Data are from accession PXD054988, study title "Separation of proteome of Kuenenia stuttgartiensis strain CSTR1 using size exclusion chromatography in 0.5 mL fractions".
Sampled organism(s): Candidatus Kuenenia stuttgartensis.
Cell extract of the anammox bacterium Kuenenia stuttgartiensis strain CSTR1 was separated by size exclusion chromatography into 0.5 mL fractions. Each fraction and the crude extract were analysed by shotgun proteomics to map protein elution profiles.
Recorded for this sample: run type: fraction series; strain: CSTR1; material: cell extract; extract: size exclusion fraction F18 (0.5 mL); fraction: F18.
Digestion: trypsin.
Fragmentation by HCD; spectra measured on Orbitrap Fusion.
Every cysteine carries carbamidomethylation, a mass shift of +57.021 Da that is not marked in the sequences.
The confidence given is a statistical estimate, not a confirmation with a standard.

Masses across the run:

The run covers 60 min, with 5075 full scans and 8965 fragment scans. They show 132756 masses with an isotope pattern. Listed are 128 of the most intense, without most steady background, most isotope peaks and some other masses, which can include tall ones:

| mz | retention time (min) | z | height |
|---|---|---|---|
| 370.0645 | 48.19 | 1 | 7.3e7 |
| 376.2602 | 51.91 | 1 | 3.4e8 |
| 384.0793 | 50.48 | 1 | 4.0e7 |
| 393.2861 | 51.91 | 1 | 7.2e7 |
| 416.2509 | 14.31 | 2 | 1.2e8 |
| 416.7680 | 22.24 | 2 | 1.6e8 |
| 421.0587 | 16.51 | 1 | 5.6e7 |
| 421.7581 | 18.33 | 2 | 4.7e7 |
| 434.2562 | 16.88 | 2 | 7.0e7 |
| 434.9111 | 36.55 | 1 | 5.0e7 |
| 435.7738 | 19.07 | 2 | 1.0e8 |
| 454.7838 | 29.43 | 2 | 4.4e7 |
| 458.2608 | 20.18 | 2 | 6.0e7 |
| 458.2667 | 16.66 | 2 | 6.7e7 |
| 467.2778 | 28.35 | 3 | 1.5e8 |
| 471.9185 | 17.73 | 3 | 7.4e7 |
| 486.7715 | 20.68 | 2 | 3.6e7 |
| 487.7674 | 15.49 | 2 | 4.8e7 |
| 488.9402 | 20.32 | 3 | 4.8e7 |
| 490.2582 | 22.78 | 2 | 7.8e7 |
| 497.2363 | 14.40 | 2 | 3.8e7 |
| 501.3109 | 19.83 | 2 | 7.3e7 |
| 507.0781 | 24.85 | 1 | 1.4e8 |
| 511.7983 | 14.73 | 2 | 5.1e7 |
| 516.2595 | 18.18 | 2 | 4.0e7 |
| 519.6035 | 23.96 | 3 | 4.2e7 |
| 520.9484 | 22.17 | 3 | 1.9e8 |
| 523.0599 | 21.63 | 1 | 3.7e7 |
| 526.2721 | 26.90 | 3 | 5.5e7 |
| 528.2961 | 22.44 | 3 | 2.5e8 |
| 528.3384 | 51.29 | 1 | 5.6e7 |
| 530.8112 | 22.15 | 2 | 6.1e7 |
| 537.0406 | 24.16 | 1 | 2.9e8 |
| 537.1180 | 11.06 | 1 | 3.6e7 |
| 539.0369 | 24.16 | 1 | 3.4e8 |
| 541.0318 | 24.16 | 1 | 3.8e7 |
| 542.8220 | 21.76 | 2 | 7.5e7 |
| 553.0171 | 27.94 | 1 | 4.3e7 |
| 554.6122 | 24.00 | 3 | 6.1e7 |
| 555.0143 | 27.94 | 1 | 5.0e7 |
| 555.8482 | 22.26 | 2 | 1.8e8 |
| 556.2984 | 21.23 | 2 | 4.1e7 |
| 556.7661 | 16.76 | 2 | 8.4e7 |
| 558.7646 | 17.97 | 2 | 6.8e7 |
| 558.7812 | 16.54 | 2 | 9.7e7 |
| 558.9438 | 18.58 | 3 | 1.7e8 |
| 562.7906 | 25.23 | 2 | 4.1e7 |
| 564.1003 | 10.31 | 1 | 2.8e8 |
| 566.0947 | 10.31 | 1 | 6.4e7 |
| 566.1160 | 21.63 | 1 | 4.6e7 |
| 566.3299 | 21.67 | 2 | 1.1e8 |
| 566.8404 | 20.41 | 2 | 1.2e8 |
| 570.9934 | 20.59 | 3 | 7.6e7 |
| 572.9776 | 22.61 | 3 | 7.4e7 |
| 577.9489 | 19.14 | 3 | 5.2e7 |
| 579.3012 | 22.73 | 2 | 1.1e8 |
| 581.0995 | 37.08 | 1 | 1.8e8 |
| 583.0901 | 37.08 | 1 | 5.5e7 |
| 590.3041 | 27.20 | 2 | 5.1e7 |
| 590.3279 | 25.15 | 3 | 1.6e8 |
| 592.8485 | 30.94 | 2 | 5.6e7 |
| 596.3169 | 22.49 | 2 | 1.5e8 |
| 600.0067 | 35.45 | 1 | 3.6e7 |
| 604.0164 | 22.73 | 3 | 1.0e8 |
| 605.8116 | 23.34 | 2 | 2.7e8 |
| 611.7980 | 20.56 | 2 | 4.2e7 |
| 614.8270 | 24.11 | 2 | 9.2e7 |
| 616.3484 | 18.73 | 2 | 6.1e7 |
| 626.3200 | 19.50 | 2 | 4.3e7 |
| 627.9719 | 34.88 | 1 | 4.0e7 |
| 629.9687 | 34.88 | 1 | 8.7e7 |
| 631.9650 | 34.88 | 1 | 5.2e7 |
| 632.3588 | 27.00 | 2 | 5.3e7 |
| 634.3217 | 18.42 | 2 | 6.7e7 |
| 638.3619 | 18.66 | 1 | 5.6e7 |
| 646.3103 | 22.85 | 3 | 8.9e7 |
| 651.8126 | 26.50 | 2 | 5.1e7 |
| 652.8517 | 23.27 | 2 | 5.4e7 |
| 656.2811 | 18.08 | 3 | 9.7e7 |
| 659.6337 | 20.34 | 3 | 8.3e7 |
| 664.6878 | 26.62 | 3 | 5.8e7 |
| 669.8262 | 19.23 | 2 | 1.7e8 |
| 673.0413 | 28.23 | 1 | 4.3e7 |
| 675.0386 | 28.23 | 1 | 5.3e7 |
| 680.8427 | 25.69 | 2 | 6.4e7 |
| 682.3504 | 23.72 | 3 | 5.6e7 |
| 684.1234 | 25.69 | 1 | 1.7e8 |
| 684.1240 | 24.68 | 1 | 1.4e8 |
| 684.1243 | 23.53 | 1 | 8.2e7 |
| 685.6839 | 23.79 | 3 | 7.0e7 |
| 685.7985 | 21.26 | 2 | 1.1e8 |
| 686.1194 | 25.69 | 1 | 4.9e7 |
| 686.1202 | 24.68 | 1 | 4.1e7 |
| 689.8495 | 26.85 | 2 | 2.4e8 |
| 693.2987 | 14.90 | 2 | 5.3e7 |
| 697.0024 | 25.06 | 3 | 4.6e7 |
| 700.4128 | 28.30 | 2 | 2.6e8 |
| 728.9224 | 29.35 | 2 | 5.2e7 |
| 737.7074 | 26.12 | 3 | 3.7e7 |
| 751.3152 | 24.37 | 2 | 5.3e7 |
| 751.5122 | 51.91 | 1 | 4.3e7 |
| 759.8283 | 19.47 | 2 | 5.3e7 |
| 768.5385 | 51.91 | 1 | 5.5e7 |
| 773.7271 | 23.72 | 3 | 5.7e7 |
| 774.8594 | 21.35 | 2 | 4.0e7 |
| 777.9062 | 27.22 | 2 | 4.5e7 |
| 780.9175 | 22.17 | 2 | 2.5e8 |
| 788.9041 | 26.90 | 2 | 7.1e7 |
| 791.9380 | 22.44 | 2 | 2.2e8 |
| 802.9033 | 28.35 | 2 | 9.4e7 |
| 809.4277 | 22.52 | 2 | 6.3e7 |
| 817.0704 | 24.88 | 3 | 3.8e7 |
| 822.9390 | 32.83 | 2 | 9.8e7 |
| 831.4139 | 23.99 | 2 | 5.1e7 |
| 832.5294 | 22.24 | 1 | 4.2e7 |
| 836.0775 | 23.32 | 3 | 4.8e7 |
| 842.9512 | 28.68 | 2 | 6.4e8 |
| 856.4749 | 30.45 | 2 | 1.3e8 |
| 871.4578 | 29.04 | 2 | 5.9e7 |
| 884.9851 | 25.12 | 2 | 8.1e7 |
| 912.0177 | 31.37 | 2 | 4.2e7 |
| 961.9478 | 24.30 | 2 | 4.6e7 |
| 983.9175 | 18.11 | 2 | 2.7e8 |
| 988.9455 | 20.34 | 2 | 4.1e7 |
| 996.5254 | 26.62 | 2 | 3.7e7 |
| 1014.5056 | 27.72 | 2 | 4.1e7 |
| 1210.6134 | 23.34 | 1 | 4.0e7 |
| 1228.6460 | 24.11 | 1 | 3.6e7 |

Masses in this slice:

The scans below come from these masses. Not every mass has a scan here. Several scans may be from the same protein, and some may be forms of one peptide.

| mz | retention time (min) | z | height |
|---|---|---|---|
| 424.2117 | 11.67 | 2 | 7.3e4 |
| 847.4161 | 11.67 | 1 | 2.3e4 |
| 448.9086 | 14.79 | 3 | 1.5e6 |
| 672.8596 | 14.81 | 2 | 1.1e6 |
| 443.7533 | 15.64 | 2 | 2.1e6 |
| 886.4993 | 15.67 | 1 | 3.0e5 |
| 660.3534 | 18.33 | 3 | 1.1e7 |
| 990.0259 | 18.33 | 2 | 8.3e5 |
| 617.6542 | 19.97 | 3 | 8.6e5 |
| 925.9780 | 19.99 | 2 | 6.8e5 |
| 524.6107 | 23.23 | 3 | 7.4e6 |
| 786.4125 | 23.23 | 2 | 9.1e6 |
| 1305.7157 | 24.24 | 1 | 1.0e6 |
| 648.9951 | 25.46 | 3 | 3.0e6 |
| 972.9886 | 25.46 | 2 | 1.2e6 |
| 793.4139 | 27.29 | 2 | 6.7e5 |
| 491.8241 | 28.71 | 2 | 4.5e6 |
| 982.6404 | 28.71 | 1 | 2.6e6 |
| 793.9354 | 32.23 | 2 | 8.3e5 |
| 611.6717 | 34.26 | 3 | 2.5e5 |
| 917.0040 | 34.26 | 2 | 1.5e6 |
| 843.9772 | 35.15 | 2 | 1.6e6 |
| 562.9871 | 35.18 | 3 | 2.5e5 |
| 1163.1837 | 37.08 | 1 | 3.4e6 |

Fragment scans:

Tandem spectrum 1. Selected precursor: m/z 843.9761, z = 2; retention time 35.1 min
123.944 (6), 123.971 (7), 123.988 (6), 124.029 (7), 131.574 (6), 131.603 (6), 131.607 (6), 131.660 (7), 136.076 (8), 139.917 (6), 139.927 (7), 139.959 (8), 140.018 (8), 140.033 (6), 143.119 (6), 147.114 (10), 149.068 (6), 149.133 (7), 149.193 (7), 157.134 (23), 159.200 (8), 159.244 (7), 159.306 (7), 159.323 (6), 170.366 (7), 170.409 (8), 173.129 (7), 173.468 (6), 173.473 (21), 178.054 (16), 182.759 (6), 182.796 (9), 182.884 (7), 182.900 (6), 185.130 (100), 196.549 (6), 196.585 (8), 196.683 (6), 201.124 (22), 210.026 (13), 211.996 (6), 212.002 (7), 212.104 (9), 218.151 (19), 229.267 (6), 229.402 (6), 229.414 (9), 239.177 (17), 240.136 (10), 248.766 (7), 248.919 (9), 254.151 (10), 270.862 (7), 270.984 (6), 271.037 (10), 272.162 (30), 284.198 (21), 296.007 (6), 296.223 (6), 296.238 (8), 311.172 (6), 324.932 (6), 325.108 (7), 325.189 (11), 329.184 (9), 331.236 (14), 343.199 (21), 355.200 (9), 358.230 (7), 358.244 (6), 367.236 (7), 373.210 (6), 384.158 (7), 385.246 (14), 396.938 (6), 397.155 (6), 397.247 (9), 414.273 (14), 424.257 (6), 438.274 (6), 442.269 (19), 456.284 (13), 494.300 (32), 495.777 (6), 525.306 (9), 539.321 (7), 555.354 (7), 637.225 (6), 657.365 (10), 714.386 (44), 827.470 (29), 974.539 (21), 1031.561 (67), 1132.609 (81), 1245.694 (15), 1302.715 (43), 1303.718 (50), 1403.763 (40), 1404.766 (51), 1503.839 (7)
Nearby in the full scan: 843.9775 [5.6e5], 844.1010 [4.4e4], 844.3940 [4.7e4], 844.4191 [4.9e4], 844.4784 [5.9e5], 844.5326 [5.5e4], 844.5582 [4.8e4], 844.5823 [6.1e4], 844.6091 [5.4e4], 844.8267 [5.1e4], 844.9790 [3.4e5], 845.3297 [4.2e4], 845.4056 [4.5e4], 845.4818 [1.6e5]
Fragment ions:
136.076 → imm(Y)
147.114 → y1
157.134 → a2
185.130 → b2
201.124 → y2-NH3
218.151 → y2
254.151 → int(AVT-H2O)
272.162 → int(AVT)
284.198 → b3
329.184 → int(AVTG)
331.236 → y3
367.236 → b4-H2O
373.210 → int(TGLT)
384.158 → int(GYY)
385.246 → b4
414.273 → a5
424.257 → b5-H2O
442.269 → b5
494.300 → y4
555.354 → b6
657.365 → y5
714.386 → y6
827.470 → y7
974.539 → y8
1031.561 → y9
1132.609 → y10
1245.694 → y11
1302.715 → y12
1303.718 → y12 iso1
1403.763 → y13
1404.766 → y13 iso1
Matches:
#1 IAVTGLTGFLGYYLAK 99%

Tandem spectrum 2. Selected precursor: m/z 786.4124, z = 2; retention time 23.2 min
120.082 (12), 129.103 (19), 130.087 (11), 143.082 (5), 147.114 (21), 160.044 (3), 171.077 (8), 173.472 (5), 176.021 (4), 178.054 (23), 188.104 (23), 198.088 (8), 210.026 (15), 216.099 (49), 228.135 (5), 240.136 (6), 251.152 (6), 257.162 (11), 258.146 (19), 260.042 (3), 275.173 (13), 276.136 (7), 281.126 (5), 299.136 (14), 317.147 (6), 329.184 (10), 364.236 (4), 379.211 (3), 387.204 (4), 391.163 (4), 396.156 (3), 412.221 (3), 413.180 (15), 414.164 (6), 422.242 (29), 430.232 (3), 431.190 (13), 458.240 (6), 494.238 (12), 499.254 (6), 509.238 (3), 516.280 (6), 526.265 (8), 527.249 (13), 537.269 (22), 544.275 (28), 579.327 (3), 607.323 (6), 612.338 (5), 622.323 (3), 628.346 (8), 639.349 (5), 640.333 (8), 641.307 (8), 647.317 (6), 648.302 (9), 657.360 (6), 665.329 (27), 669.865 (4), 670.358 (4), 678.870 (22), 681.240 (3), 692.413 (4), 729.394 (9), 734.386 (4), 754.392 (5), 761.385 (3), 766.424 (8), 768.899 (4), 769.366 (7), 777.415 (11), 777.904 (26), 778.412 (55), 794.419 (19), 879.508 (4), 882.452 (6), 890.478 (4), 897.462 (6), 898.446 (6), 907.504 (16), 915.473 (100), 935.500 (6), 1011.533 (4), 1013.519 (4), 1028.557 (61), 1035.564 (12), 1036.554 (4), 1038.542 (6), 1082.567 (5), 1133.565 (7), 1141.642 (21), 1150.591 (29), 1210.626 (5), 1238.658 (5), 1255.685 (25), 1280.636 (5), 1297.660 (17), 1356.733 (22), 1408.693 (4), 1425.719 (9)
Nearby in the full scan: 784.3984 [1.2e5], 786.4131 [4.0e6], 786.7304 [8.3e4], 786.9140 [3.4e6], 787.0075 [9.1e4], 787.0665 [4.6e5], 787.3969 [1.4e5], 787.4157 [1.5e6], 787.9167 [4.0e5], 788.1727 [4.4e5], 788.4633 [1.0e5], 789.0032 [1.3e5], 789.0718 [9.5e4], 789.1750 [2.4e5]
Fragment ions:
120.082 → imm(F)
129.103 → y1-H2O
130.087 → y1-NH3
147.114 → y1
188.104 → a2
198.088 → b2-H2O
216.099 → b2
228.135 → int(NL)
251.152 → int(LH)
257.162 → y2-H2O
258.146 → y2-NH3
275.173 → y2
276.136 → int(FQ)
299.136 → b3-H2O
317.147 → b3
329.184 → int(TNL)
364.236 → int(LLH)
379.211 → int(HLQ)
391.163 → int(QDF)
413.180 → b4-H2O
414.164 → b4-NH3
422.242 → y3
430.232 → int(TTNL)
431.190 → b4
458.240 → y7^2+
494.238 → int(HLQD)
516.280 → a5
526.265 → b5-H2O
527.249 → b5-NH3
537.269 → y4
544.275 → b5
628.346 → y10^2+
639.349 → b6-H2O
640.333 → b6-NH3
647.317 → y5-H2O
648.302 → y5-NH3
657.360 → b6
665.329 → y5
669.865 → y11-H2O^2+
670.358 → y11-NH3^2+
678.870 → y11^2+
729.394 → y12^2+
761.385 → y6-NH3
766.424 → a7
777.415 → prec-H2O^2+
777.904 → prec-NH3^2+
778.412 → y6
794.419 → b7
879.508 → a8
890.478 → b8-NH3
897.462 → y7-H2O
898.446 → y7-NH3
907.504 → b8
915.473 → y7
1011.533 → y8-NH3
1028.557 → y8
1035.564 → b9
1133.565 → b10-NH3
1141.642 → y9
1150.591 → b10
1238.658 → y10-NH3
1255.685 → y10
1280.636 → b11-NH3
1297.660 → b11
1356.733 → y11
1408.693 → b12-NH3
1425.719 → b12
Matches:
#1 NTTNLLHLQDFQK 99%

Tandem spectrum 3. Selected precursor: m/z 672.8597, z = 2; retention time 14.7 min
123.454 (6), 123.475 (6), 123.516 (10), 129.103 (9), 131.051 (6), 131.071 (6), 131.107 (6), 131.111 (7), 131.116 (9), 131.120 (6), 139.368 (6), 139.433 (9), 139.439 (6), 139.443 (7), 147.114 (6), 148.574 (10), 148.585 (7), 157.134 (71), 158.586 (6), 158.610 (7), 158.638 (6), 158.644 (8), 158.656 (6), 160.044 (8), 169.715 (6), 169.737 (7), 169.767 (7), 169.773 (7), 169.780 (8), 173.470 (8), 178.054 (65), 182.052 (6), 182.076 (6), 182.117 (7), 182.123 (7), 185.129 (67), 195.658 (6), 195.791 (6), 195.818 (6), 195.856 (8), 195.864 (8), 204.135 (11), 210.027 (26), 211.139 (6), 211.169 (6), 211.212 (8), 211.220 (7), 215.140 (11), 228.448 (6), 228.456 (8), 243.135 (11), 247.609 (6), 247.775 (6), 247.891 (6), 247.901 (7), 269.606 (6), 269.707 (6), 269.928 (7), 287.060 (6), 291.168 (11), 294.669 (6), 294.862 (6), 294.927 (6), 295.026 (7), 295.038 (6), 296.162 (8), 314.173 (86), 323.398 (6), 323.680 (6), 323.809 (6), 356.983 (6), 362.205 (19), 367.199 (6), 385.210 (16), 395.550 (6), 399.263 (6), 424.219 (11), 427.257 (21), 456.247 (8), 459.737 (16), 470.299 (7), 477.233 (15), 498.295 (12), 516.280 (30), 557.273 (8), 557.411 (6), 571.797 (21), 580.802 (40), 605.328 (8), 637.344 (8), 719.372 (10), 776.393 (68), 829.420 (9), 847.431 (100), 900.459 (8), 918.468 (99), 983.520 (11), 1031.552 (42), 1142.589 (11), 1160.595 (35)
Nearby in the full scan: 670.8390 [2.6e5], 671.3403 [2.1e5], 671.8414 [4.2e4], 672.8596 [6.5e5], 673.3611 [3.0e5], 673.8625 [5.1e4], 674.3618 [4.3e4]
Fragment ions:
129.103 → y1-H2O
147.114 → y1
157.134 → a2
185.129 → b2
204.135 → y2
215.140 → int(IE-CO)
243.135 → int(IE)
291.168 → y3
296.162 → b3-H2O
314.173 → b3
362.205 → y4
385.210 → int(ELAA)
399.263 → a4
424.219 → y9^2+
427.257 → b4
459.737 → y10^2+
470.299 → a5
477.233 → y5
498.295 → b5
516.280 → y11^2+
571.797 → y12-H2O^2+
580.802 → y12^2+
605.328 → y6
637.344 → y13^2+
719.372 → y7
776.393 → y8
829.420 → y9-H2O
847.431 → y9
900.459 → y10-H2O
918.468 → y10
983.520 → b10
1031.552 → y11
1142.589 → y12-H2O
1160.595 → y12
Matches:
#1 AIELAAGNKDASGK 99%

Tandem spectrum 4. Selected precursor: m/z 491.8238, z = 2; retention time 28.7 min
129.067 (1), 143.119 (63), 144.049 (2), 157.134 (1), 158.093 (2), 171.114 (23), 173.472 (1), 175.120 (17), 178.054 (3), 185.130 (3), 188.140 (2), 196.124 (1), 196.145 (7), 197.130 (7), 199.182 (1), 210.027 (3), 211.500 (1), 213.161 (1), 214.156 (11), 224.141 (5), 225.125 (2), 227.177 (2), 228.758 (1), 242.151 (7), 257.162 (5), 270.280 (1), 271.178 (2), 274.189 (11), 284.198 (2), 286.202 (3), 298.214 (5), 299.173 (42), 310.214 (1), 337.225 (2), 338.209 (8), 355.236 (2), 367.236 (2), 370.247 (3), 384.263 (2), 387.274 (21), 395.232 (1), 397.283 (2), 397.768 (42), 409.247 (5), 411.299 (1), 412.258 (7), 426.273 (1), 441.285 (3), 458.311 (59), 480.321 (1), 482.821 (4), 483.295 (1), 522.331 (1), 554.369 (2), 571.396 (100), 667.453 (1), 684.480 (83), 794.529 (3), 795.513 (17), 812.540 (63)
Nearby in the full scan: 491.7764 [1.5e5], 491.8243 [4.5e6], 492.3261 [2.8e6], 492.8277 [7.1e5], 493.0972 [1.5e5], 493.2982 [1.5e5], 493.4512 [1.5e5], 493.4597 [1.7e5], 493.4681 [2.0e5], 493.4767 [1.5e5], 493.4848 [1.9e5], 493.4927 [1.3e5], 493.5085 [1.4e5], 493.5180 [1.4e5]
Fragment ions:
143.119 → a2
157.134 → int(LA-CO)
158.093 → y1-NH3
171.114 → b2
175.120 → y1
185.130 → int(LA)
199.182 → int(IL-CO)
213.161 → int(LV)
214.156 → int(IQ-CO)
227.177 → int(IL)
242.151 → int(IQ)
257.162 → y2-NH3
271.178 → a3
274.189 → y2
284.198 → int(ALV)
286.202 → y5^2+
298.214 → int(ILA)
299.173 → b3
355.236 → int(IQI)
370.247 → y3-NH3
384.263 → a4
387.274 → y3
395.232 → b4-NH3
397.283 → int(LALV)
411.299 → int(ILAL)
412.258 → b4
426.273 → int(QILA)
441.285 → y4-NH3
458.311 → y4
482.821 → prec-H2O^2+
554.369 → y5-NH3
571.396 → y5
667.453 → y6-NH3
684.480 → y6
795.513 → y7-NH3
812.540 → y7
Matches:
#1 GIQILALVR 99%

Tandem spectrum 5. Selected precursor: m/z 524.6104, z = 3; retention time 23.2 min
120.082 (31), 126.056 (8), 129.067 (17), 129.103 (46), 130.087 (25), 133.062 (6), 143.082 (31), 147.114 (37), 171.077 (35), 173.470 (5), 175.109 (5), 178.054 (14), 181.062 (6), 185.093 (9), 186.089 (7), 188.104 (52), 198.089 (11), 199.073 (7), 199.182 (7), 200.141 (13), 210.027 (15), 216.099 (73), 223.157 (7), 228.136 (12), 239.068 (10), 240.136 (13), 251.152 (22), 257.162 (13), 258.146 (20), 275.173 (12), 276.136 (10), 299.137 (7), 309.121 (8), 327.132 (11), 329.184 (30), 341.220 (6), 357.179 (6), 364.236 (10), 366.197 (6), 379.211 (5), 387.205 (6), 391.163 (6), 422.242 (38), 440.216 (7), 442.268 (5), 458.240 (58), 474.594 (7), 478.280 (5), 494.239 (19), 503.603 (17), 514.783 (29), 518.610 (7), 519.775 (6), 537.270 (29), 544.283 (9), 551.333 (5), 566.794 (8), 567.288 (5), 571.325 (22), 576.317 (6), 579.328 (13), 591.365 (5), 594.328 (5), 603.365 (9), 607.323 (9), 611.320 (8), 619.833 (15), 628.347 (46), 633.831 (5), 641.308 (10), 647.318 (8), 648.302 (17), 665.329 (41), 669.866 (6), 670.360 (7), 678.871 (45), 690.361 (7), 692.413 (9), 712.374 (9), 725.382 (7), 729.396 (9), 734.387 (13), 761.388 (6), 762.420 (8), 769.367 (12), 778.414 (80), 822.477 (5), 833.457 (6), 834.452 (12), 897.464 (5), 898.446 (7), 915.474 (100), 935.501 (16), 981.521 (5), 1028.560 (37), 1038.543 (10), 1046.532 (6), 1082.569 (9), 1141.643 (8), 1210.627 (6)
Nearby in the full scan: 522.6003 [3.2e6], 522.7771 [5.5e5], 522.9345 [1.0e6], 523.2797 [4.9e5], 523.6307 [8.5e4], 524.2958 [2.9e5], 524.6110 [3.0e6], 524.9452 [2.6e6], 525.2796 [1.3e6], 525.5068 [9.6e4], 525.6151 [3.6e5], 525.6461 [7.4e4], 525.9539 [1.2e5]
Same neutral mass as scan 2, at another charge and at about the same time. Recurring here: scan 2's y6, y7, y7^2+, y8, y9, y10^2+, y11^2+ and y12^2+.
Fragment ions:
120.082 → imm(F)
129.103 → y1-H2O
130.087 → y1-NH3
147.114 → y1
188.104 → a2
198.089 → b2-H2O
199.073 → b2-NH3
200.141 → int(NL-CO)
216.099 → b2
223.157 → int(LH-CO)
228.136 → int(NL)
251.152 → int(LH)
257.162 → y2-H2O
258.146 → y2-NH3
275.173 → y2
276.136 → int(FQ)
299.137 → b3-H2O
329.184 → int(TNL)
341.220 → int(NLL)
357.179 → int(LQD)
364.236 → int(LLH)
379.211 → int(HLQ)
391.163 → int(QDF)
422.242 → y3
442.268 → int(TNLL)
458.240 → y7^2+
478.280 → int(NLLH)
494.239 → int(HLQD)
514.783 → y8^2+
518.610 → prec-H2O^3+
537.270 → y4
566.794 → b10-H2O^2+
567.288 → b10-NH3^2+
571.325 → y9^2+
619.833 → y10-NH3^2+
628.347 → y10^2+
647.318 → y5-H2O
648.302 → y5-NH3
665.329 → y5
669.866 → y11-H2O^2+
670.360 → y11-NH3^2+
678.871 → y11^2+
729.396 → y12^2+
761.388 → y6-NH3
778.414 → y6
897.464 → y7-H2O
898.446 → y7-NH3
915.474 → y7
1028.560 → y8
1141.643 → y9
Matches:
#1 NTTNLLHLQDFQK 99%

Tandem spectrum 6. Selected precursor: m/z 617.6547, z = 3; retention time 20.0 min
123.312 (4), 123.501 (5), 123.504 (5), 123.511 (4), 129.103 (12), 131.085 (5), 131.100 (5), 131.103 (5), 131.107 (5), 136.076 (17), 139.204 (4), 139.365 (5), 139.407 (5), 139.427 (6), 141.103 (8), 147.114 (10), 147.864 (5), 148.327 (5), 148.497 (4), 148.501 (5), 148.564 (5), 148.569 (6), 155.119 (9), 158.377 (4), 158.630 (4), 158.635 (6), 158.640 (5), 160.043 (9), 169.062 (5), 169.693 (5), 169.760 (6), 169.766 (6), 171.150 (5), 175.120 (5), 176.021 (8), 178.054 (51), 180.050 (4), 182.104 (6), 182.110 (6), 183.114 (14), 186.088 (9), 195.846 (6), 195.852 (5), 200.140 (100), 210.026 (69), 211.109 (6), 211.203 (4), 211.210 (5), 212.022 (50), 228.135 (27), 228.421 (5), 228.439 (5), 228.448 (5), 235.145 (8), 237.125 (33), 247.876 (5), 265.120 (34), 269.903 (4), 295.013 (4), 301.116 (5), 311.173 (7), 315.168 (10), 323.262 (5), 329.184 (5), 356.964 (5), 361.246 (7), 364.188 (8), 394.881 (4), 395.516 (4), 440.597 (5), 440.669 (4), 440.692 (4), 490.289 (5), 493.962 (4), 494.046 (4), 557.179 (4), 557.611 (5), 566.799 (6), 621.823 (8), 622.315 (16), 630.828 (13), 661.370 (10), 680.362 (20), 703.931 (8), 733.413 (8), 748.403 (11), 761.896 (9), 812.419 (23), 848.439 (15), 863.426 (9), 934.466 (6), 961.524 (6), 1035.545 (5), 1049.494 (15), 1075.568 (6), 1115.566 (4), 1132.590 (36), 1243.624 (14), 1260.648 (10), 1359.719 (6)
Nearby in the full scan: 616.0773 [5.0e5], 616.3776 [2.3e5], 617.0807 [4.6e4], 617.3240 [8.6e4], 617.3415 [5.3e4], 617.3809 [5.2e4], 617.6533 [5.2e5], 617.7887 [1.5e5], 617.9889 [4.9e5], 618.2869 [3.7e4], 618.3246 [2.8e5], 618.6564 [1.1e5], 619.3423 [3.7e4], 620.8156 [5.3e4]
Fragment ions:
129.103 → y1-H2O
136.076 → imm(Y)
147.114 → y1
200.140 → a2
211.109 → b2-NH3
228.135 → b2
311.173 → b3-H2O
329.184 → b3
361.246 → y3
364.188 → int(TYV)
490.289 → y4
566.799 → y10^2+
621.823 → y11-H2O^2+
622.315 → y11-NH3^2+
630.828 → y11^2+
680.362 → y12^2+
733.413 → y6
761.896 → y13^2+
812.419 → y14^2+
848.439 → y7
961.524 → y8
1075.568 → y9
1115.566 → y10-NH3
1132.590 → y10
1243.624 → y11-NH3
1260.648 → y11
1359.719 → y12
Matches:
#1 NITYVQGNLDDKETLK 99%
Probably co-isolated: GQDADSPIFER/2 at m/z 617.79, with y1 175.120, b2 186.088, b3 301.116, y5 661.370, y6 748.403, y7 863.426, y8 934.466, y9 1049.494

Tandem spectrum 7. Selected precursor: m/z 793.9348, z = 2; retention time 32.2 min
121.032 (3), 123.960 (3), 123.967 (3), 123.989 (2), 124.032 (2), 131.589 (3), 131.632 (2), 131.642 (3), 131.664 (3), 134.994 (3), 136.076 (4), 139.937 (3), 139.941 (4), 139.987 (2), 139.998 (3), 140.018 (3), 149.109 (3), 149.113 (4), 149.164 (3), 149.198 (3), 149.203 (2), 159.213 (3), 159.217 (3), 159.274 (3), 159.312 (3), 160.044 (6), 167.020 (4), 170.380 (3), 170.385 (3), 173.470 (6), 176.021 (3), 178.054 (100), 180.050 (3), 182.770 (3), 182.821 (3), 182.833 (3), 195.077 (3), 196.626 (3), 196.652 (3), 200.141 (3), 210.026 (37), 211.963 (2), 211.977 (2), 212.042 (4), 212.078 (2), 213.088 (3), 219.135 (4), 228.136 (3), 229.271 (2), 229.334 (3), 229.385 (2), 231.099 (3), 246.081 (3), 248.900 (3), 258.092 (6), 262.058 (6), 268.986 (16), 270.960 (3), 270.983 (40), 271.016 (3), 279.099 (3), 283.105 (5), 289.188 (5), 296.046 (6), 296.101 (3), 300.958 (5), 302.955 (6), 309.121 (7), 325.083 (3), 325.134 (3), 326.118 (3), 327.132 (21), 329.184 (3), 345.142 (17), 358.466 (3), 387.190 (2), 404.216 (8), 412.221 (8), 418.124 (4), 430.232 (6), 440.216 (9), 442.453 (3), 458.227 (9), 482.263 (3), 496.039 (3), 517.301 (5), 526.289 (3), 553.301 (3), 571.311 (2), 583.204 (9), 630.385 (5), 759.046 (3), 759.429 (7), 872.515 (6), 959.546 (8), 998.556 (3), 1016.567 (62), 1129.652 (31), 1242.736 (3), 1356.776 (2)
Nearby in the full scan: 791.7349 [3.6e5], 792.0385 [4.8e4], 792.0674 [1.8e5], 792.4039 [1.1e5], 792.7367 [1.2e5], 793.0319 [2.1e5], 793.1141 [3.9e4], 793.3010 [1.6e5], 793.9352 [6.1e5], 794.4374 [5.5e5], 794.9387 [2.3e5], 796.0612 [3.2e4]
Fragment ions:
200.141 → y2-H2O
213.088 → b2-H2O
231.099 → b2
289.188 → y3
327.132 → b3-H2O
329.184 → int(TNL)
345.142 → b3
387.190 → y4-NH3
404.216 → y4
430.232 → a4
440.216 → b4-H2O
458.227 → b4
517.301 → y5
553.301 → b5-H2O
571.311 → b5
630.385 → y6
759.429 → y7
872.515 → y8
959.546 → y9
998.556 → y10-H2O
1016.567 → y10
1129.652 → y11
1242.736 → y12
1356.776 → y13
Matches:
#1 ETNLLGSIELLDAAK 99%

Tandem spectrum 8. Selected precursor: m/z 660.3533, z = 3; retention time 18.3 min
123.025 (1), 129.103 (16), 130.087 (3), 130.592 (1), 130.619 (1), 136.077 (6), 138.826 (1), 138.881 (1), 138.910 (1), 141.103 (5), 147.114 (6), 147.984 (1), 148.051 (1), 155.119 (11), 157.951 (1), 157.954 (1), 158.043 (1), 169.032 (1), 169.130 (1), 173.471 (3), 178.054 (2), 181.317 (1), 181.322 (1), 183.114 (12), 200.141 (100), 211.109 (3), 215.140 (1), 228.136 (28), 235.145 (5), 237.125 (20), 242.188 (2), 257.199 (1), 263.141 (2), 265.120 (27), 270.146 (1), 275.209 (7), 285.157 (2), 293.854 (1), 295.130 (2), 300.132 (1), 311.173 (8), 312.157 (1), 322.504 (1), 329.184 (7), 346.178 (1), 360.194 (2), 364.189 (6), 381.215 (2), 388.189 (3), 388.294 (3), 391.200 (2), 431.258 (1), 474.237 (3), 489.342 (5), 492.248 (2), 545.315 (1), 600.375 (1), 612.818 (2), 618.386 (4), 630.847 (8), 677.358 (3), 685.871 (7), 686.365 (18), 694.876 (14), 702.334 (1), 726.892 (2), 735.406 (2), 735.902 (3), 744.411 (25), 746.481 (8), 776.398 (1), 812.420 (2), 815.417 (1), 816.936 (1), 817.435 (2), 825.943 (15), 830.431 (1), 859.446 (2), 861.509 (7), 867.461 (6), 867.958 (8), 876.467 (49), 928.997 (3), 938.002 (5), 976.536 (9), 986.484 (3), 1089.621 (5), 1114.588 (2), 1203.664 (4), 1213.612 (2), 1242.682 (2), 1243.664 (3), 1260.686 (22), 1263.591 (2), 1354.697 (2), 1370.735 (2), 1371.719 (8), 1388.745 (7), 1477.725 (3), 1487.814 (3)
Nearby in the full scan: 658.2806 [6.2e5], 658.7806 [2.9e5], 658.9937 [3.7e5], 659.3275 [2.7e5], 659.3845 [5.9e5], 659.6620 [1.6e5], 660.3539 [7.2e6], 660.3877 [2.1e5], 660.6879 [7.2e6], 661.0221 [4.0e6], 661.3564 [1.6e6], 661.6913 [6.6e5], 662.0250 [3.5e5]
Compared with scan 6, the neutral mass is about 128.10 Da heavier. Recurring here: that scan's b2, b3 and y1. Moved by the same mass: scan 6's y3 to 489.342 (y4 here), y4 to 618.386 (y5 here), y6 to 861.509 (y7 here), y7 to 976.536 (y8 here), y8 to 1089.621 (y9 here).
Fragment ions:
129.103 → y1-H2O
130.087 → y1-NH3
136.077 → imm(Y)
147.114 → y1
200.141 → a2
211.109 → b2-NH3
215.140 → int(IT)
228.136 → b2
235.145 → int(YV-CO)
237.125 → int(TY-CO)
242.188 → int(LK)
257.199 → y2-H2O
263.141 → int(YV)
265.120 → int(TY)
275.209 → y2
285.157 → int(VQG)
300.132 → int(QGN)
311.173 → b3-H2O
312.157 → b3-NH3
329.184 → b3
346.178 → int(TYV-H2O)
364.189 → int(TYV)
388.294 → y3
391.200 → int(YVQ)
431.258 → y7^2+
474.237 → b4-H2O
489.342 → y4
492.248 → b4
545.315 → y9^2+
600.375 → y5-H2O
618.386 → y5
630.847 → y11^2+
685.871 → y12-H2O^2+
686.365 → y12-NH3^2+
694.876 → y12^2+
735.406 → y13-H2O^2+
735.902 → y13-NH3^2+
744.411 → y13^2+
746.481 → y6
776.398 → b7
816.936 → y14-H2O^2+
817.435 → y14-NH3^2+
825.943 → y14^2+
861.509 → y7
867.461 → y15-H2O^2+
867.958 → y15-NH3^2+
876.467 → y15^2+
976.536 → y8
1089.621 → y9
1203.664 → y10
1242.682 → y11-H2O
1243.664 → y11-NH3
1260.686 → y11
1370.735 → y12-H2O
1371.719 → y12-NH3
1388.745 → y12
1487.814 → y13
Matches:
#1 NITYVQGNLDDKETLKK 99%

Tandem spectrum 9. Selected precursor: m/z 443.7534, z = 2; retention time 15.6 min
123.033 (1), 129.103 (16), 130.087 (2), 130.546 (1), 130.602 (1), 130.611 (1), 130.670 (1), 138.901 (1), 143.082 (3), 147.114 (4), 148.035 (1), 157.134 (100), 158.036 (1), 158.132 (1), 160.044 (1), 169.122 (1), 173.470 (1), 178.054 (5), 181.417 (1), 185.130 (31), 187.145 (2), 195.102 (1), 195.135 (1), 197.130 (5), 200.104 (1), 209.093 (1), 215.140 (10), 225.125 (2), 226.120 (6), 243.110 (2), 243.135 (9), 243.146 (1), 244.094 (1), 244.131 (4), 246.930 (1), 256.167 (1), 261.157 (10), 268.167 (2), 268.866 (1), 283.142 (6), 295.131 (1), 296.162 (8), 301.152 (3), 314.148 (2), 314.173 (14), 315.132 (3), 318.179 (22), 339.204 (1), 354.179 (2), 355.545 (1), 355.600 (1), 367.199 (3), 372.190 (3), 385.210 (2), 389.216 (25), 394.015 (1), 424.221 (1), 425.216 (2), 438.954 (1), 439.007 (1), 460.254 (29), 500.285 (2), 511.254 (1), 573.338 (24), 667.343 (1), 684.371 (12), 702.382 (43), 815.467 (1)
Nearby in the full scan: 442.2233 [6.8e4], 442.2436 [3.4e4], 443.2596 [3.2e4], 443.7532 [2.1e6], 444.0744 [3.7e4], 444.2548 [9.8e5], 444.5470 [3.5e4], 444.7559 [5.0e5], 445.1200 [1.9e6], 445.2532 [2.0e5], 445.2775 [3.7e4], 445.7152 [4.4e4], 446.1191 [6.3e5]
Against scan 3, the neutral mass is about 458.21 Da lighter. Recurring here: that scan's b2, b3 and y1. Shifted by that mass: scan 3's y7 to 261.157 (y2 here), y8 to 318.179 (y3 here), y9 to 389.216 (y4 here), y10 to 460.254 (y5 here), y11 to 573.338 (y6 here).
Fragment ions:
129.103 → y1-H2O
130.087 → y1-NH3
143.082 → int(AA)
147.114 → y1
157.134 → a2
185.130 → b2
200.104 → int(AAG)
215.140 → int(IE-CO)
225.125 → int(IE-H2O)
243.110 → int(AGN)
243.135 → int(IE)
243.146 → y2-H2O
244.131 → y2-NH3
256.167 → int(LAA)
261.157 → y2
296.162 → b3-H2O
301.152 → y3-NH3
314.148 → int(AAGN)
314.173 → b3
318.179 → y3
372.190 → y4-NH3
385.210 → int(ELAA)
389.216 → y4
460.254 → y5
573.338 → y6
684.371 → y7-H2O
702.382 → y7
815.467 → y8
Matches:
#1 AIELAAGNK 99%

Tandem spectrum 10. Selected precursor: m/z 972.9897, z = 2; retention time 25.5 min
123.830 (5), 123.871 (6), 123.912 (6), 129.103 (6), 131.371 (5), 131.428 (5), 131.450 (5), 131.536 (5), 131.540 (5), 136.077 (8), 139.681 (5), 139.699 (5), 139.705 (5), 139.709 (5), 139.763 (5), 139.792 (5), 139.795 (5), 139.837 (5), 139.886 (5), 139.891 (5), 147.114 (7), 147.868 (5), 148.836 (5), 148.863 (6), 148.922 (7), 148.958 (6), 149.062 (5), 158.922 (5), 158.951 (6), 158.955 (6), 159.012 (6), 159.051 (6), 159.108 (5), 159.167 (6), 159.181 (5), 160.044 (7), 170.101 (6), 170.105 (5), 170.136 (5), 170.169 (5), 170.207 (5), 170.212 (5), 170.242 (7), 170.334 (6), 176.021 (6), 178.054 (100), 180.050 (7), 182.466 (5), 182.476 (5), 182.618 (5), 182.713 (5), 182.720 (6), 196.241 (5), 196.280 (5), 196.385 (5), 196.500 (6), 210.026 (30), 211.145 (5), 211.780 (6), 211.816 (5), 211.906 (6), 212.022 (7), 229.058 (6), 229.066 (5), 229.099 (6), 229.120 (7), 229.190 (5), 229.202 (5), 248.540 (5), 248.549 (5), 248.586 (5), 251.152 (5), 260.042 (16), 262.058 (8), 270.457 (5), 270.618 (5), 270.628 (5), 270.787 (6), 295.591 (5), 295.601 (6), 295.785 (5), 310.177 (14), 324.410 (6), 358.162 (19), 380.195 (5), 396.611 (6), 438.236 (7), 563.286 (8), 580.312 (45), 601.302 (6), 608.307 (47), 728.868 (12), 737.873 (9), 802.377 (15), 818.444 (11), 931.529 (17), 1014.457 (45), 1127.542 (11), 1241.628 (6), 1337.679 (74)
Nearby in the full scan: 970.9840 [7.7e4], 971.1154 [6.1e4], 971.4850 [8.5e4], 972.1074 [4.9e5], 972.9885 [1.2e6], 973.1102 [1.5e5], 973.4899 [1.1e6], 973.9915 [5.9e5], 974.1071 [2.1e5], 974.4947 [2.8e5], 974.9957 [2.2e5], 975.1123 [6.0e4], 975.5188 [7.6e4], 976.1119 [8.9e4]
Fragment ions:
129.103 → y1-H2O
136.077 → imm(Y)
147.114 → y1
229.120 → b2
310.177 → y2
358.162 → b3
380.195 → int(ELH)
438.236 → y4
580.312 → a5
601.302 → y5
608.307 → b5
728.868 → y13-H2O^2+
737.873 → y13^2+
802.377 → y7
818.444 → b7
931.529 → b8
1014.457 → y9
1127.542 → y10
1337.679 → y12
Matches:
#1 LDELHPLLPDSNYGAYK 99%

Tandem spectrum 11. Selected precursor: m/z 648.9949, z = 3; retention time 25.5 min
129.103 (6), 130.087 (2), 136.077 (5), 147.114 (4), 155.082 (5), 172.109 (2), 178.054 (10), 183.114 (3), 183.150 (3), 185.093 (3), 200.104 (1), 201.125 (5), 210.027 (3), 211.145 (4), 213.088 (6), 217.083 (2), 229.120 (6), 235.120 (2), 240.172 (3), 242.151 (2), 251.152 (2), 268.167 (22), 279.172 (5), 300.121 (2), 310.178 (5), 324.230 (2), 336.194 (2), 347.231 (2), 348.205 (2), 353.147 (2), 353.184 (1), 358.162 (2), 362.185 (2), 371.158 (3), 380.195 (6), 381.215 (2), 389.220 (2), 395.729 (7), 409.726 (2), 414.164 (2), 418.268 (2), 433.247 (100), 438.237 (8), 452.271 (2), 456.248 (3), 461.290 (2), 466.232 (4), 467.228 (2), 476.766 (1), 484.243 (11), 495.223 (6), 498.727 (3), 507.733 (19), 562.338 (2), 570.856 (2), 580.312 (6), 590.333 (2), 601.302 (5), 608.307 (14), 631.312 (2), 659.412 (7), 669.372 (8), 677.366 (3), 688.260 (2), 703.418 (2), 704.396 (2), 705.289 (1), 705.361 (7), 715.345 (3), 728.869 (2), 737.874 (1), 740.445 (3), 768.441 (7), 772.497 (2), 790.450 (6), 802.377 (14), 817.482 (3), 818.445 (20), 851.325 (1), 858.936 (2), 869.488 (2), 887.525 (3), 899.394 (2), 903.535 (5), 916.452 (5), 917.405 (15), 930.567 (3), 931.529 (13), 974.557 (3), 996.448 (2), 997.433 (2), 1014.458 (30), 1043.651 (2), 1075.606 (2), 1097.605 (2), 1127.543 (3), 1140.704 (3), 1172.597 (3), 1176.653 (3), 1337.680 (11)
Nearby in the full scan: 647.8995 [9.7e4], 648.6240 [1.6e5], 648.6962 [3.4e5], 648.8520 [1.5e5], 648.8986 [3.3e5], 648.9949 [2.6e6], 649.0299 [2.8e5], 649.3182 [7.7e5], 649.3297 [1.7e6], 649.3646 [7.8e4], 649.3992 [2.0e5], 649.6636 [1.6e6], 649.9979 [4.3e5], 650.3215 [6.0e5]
The same neutral mass as scan 10, in a different charge state and at about the same time. The peaks in common include scan 10's y2, y4, y5, y7, y9, y10, y12 and y13^2+.
Fragment ions:
129.103 → y1-H2O
130.087 → y1-NH3
136.077 → imm(Y)
147.114 → y1
201.125 → a2
229.120 → b2
300.121 → int(PDS)
310.178 → y2
324.230 → int(PLL)
348.205 → int(LHP)
353.184 → b6^2+
358.162 → b3
362.185 → int(ELH-H2O)
380.195 → int(ELH)
381.215 → y3
409.726 → b7^2+
414.164 → int(PDSN)
438.237 → y4
461.290 → int(LHPL)
495.223 → int(DELH)
498.727 → y9-H2O^2+
507.733 → y9^2+
580.312 → a5
601.302 → y5
608.307 → b5
677.366 → a6
705.361 → b6
715.345 → y6
728.869 → y13-H2O^2+
737.874 → y13^2+
790.450 → a7
802.377 → y7
818.445 → b7
858.936 → y15^2+
899.394 → y8-H2O
903.535 → a8
916.452 → y16^2+
917.405 → y8
931.529 → b8
996.448 → y9-H2O
997.433 → y9-NH3
1014.458 → y9
1127.543 → y10
1337.680 → y12
Matches:
#1 LDELHPLLPDSNYGAYK 99%

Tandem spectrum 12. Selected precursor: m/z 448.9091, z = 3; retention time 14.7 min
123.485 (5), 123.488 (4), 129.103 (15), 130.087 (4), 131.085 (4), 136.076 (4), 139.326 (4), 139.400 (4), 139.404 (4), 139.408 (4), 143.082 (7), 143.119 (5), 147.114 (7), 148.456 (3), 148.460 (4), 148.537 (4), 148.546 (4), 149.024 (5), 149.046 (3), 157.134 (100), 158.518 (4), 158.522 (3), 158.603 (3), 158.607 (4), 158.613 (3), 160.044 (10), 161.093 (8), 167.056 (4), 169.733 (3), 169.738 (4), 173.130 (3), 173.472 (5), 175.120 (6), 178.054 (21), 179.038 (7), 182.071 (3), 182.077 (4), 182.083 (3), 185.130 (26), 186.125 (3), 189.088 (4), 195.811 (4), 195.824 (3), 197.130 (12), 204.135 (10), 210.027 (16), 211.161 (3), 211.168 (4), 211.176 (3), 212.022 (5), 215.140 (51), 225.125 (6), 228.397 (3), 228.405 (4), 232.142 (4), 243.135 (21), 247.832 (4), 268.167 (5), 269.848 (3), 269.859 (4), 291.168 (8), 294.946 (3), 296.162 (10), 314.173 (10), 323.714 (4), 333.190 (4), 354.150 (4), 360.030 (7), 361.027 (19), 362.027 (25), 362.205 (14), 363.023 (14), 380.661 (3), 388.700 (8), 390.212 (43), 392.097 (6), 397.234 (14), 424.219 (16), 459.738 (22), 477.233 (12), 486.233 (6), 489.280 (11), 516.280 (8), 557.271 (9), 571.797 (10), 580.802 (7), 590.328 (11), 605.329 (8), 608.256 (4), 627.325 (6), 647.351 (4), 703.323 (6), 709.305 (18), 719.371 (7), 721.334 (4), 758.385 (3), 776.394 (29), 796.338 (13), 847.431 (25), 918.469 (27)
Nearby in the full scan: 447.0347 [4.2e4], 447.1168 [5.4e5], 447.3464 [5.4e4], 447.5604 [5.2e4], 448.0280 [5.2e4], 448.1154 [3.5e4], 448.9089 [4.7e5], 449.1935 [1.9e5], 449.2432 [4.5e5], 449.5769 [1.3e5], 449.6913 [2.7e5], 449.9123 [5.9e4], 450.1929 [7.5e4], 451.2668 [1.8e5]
The same neutral mass as scan 3, in a different charge state and at about the same time. Recurring here: that scan's y7, y8, y9, y9^2+, y10, y10^2+, y11^2+ and y12^2+.
Fragment ions:
129.103 → y1-H2O
130.087 → y1-NH3
147.114 → y1
157.134 → a2
185.130 → b2
186.125 → y2-H2O
204.135 → y2
291.168 → y3
296.162 → b3-H2O
314.173 → b3
362.205 → y4
388.700 → y8^2+
424.219 → y9^2+
459.738 → y10^2+
477.233 → y5
516.280 → y11^2+
571.797 → y12-H2O^2+
580.802 → y12^2+
605.329 → y6
719.371 → y7
758.385 → y8-H2O
776.394 → y8
847.431 → y9
918.469 → y10
Matches:
#1 AIELAAGNKDASGK 99%

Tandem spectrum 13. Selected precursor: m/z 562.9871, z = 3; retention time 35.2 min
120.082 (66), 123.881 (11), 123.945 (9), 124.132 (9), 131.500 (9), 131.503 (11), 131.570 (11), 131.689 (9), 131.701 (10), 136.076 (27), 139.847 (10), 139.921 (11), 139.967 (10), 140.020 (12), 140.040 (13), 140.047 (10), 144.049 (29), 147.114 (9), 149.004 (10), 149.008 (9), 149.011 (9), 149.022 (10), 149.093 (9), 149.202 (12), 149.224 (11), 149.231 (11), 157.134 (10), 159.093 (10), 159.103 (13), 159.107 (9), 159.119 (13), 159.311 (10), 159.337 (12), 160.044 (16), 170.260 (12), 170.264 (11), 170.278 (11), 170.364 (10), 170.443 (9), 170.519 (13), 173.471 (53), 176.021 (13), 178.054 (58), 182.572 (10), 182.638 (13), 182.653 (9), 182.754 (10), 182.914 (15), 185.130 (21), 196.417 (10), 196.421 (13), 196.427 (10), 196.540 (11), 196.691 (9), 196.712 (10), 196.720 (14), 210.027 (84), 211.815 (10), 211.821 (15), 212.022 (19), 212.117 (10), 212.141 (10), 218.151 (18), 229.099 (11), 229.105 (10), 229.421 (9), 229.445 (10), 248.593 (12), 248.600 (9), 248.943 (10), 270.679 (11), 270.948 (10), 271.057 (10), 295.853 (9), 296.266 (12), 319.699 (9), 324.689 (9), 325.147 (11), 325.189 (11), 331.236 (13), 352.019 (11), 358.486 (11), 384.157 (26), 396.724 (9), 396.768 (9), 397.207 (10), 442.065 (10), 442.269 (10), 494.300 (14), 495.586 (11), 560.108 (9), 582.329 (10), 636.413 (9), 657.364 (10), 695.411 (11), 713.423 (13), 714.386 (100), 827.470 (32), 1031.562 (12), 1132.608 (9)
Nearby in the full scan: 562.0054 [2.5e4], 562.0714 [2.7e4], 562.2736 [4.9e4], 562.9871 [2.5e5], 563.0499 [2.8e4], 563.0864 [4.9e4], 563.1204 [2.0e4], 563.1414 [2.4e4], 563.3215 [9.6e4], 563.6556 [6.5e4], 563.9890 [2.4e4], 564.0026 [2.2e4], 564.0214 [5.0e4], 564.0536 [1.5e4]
The same neutral mass as scan 1, in a different charge state and at about the same time. Recurring here: scan 1's y2, y3, y4, y5, y6, y7, y9 and y10.
Fragment ions:
120.082 → imm(F)
136.076 → imm(Y)
147.114 → y1
157.134 → a2
185.130 → b2
218.151 → y2
331.236 → y3
384.157 → int(GYY)
442.269 → b5
494.300 → y4
657.364 → y5
695.411 → b8-H2O
713.423 → b8
714.386 → y6
827.470 → y7
1031.562 → y9
1132.608 → y10
Matches:
#1 IAVTGLTGFLGYYLAK 99%

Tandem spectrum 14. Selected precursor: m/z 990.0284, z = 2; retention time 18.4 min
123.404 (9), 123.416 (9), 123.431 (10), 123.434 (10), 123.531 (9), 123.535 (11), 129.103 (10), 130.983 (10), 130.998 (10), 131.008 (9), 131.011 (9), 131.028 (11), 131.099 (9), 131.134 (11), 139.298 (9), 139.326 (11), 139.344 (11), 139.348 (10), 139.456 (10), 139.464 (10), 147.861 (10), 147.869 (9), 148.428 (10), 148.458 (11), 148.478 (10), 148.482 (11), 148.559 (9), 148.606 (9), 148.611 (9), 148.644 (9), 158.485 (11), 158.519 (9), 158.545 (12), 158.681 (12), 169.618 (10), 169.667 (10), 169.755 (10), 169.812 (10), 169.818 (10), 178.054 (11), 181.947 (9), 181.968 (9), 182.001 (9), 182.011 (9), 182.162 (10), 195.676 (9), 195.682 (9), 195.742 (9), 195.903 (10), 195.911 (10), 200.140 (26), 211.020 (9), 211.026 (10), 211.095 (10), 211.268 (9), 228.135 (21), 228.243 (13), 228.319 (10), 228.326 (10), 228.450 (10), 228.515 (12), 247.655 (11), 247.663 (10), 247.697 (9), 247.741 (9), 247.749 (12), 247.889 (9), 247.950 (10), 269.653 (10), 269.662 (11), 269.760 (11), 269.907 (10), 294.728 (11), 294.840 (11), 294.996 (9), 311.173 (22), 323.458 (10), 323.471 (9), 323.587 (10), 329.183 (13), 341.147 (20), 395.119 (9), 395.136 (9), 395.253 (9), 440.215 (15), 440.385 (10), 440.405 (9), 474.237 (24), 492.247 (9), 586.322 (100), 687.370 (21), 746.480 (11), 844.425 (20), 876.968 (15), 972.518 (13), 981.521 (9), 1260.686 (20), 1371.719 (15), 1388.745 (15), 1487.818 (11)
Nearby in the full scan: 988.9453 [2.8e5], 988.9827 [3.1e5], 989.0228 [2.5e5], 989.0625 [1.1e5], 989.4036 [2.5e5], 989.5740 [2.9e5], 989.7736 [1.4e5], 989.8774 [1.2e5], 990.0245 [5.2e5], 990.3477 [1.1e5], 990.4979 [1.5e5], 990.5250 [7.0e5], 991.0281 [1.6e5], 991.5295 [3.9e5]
The same neutral mass as scan 8, in a different charge state and at about the same time. Shared peaks include scan 8's b2, b3, b4, y6, y11, y12 and y13.
Fragment ions:
129.103 → y1-H2O
200.140 → a2
228.135 → b2
311.173 → b3-H2O
329.183 → b3
474.237 → b4-H2O
492.247 → b4
746.480 → y6
981.521 → prec-NH3^2+
1260.686 → y11
1371.719 → y12-NH3
1388.745 → y12
1487.818 → y13
Matches:
#1 NITYVQGNLDDKETLKK 90%

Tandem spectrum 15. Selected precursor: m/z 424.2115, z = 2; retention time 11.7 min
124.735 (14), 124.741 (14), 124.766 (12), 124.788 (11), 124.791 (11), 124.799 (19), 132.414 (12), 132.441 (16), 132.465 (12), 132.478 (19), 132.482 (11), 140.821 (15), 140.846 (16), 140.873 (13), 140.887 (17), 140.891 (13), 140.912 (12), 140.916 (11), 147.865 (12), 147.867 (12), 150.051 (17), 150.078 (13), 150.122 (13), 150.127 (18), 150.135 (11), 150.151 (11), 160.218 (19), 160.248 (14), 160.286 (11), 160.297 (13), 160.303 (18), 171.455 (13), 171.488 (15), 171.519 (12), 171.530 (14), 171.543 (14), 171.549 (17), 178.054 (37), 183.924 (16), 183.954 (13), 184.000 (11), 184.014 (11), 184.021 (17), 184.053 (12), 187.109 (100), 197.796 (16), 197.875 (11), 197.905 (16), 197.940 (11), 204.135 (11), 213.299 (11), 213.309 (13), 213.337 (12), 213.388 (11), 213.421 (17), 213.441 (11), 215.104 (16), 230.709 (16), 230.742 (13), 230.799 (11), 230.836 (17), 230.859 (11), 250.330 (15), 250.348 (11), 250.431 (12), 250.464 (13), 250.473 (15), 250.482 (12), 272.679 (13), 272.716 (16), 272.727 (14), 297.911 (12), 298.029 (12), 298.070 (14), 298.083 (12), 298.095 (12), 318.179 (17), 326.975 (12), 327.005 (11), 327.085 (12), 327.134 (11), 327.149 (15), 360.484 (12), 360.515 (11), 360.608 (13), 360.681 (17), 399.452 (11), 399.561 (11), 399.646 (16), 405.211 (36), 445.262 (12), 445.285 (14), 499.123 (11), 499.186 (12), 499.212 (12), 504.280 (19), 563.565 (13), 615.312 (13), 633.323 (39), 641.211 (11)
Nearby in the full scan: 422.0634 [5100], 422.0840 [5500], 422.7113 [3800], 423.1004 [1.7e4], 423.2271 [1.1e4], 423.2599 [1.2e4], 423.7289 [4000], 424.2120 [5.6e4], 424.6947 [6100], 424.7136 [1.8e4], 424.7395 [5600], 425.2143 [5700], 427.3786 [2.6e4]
Fragment ions:
187.109 → a2
204.135 → y2
215.104 → b2
318.179 → y4
405.211 → y5
504.280 → y6
615.312 → y7-H2O
633.323 → y7
Matches:
#1 DVEVSGGGK 99%

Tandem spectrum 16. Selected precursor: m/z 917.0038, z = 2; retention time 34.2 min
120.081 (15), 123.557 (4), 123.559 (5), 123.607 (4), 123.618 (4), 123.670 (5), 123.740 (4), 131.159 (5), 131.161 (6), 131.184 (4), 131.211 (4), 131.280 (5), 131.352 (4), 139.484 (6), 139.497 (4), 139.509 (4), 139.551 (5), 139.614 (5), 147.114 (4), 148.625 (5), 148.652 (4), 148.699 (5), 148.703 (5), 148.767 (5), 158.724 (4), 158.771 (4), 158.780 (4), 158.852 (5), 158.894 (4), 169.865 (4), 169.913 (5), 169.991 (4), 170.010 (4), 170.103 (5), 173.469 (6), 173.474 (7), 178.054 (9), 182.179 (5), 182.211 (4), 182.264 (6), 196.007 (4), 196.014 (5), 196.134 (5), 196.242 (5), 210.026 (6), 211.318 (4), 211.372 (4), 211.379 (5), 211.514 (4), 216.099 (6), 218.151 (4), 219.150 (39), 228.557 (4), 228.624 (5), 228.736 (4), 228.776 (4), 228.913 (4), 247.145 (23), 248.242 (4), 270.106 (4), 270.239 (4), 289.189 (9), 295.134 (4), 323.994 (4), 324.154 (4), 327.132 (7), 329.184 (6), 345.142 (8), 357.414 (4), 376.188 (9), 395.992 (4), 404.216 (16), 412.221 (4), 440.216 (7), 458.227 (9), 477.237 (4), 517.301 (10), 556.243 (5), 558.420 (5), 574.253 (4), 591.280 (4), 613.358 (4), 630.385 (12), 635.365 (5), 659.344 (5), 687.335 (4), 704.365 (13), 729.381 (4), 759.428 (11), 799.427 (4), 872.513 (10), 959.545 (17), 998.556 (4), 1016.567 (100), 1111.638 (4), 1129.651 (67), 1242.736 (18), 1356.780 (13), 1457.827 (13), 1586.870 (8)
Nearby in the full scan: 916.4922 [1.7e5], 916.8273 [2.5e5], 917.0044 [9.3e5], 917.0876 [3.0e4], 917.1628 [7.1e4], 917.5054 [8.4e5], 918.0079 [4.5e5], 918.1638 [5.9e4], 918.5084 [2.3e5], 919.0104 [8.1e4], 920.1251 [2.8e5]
Compared with scan 7, the neutral mass is about 246.14 Da heavier. Shared peaks include that scan's y6, y7, y8, y9, y10, y11, y12 and y13. Shifted by that mass: that scan's b2 to 477.237 (b4 here), b3 to 591.280 (b5 here), b4 to 704.365 (b6 here).
Fragment ions:
120.081 → imm(F)
147.114 → y1
216.099 → int(TN)
218.151 → y2
219.150 → a2
247.145 → b2
289.189 → y3
327.132 → int(ETN-H2O)
329.184 → int(TNL)
345.142 → int(ETN)
376.188 → b3
404.216 → y4
458.227 → int(ETNL)
477.237 → b4
517.301 → y5
574.253 → b5-NH3
591.280 → b5
613.358 → y6-NH3
630.385 → y6
687.335 → b6-NH3
704.365 → b6
759.428 → y7
872.513 → y8
959.545 → y9
998.556 → y10-H2O
1016.567 → y10
1111.638 → y11-H2O
1129.651 → y11
1242.736 → y12
1356.780 → y13
1457.827 → y14
1586.870 → y15
Matches:
#1 FVETNLLGSIELLDAAK 99%

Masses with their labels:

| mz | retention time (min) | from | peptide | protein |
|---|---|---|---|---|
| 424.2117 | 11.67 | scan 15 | DVEVSGGGK | spcE |
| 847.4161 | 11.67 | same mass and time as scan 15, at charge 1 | DVEVSGGGK | spcE |
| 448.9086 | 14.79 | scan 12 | AIELAAGNKDASGK | spcE |
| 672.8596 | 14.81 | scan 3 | AIELAAGNKDASGK | spcE |
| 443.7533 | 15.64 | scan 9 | AIELAAGNK | spcE |
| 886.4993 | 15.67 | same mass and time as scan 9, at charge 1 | AIELAAGNK | spcE |
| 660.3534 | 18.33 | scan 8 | NITYVQGNLDDKETLKK | spcE |
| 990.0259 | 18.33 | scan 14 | NITYVQGNLDDKETLKK | spcE |
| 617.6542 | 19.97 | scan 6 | NITYVQGNLDDKETLK | spcE |
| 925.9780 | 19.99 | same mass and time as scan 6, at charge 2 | NITYVQGNLDDKETLK | spcE |
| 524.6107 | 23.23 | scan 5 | NTTNLLHLQDFQK | spcE |
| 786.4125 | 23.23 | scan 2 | NTTNLLHLQDFQK | spcE |
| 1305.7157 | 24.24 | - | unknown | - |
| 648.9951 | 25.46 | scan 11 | LDELHPLLPDSNYGAYK | spcE |
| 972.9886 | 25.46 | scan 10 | LDELHPLLPDSNYGAYK | spcE |
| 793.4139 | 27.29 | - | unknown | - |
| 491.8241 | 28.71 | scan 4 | GIQILALVR | spcE |
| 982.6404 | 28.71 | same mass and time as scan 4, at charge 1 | GIQILALVR | spcE |
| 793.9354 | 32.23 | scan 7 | ETNLLGSIELLDAAK | spcE |
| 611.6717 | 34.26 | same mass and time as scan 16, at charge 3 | FVETNLLGSIELLDAAK | spcE |
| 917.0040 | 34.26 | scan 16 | FVETNLLGSIELLDAAK | spcE |
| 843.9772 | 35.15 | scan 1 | IAVTGLTGFLGYYLAK | spcE |
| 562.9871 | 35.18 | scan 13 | IAVTGLTGFLGYYLAK | spcE |
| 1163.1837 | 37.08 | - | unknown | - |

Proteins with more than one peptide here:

- Scans 1, 2, 3, 4, 5, 6, 7, 8, 9, 10, 11, 12, 13, 14, 15 and 16: 11 peptides of Putative dTDP-glucose 4,6-dehydratase (spcE, Q1Q652, Kuenenia stuttgartiensis). These scans cover residues 20-35, 41-79, 110-126, 151-167, 217-225 and 235-248 of its 316 residues.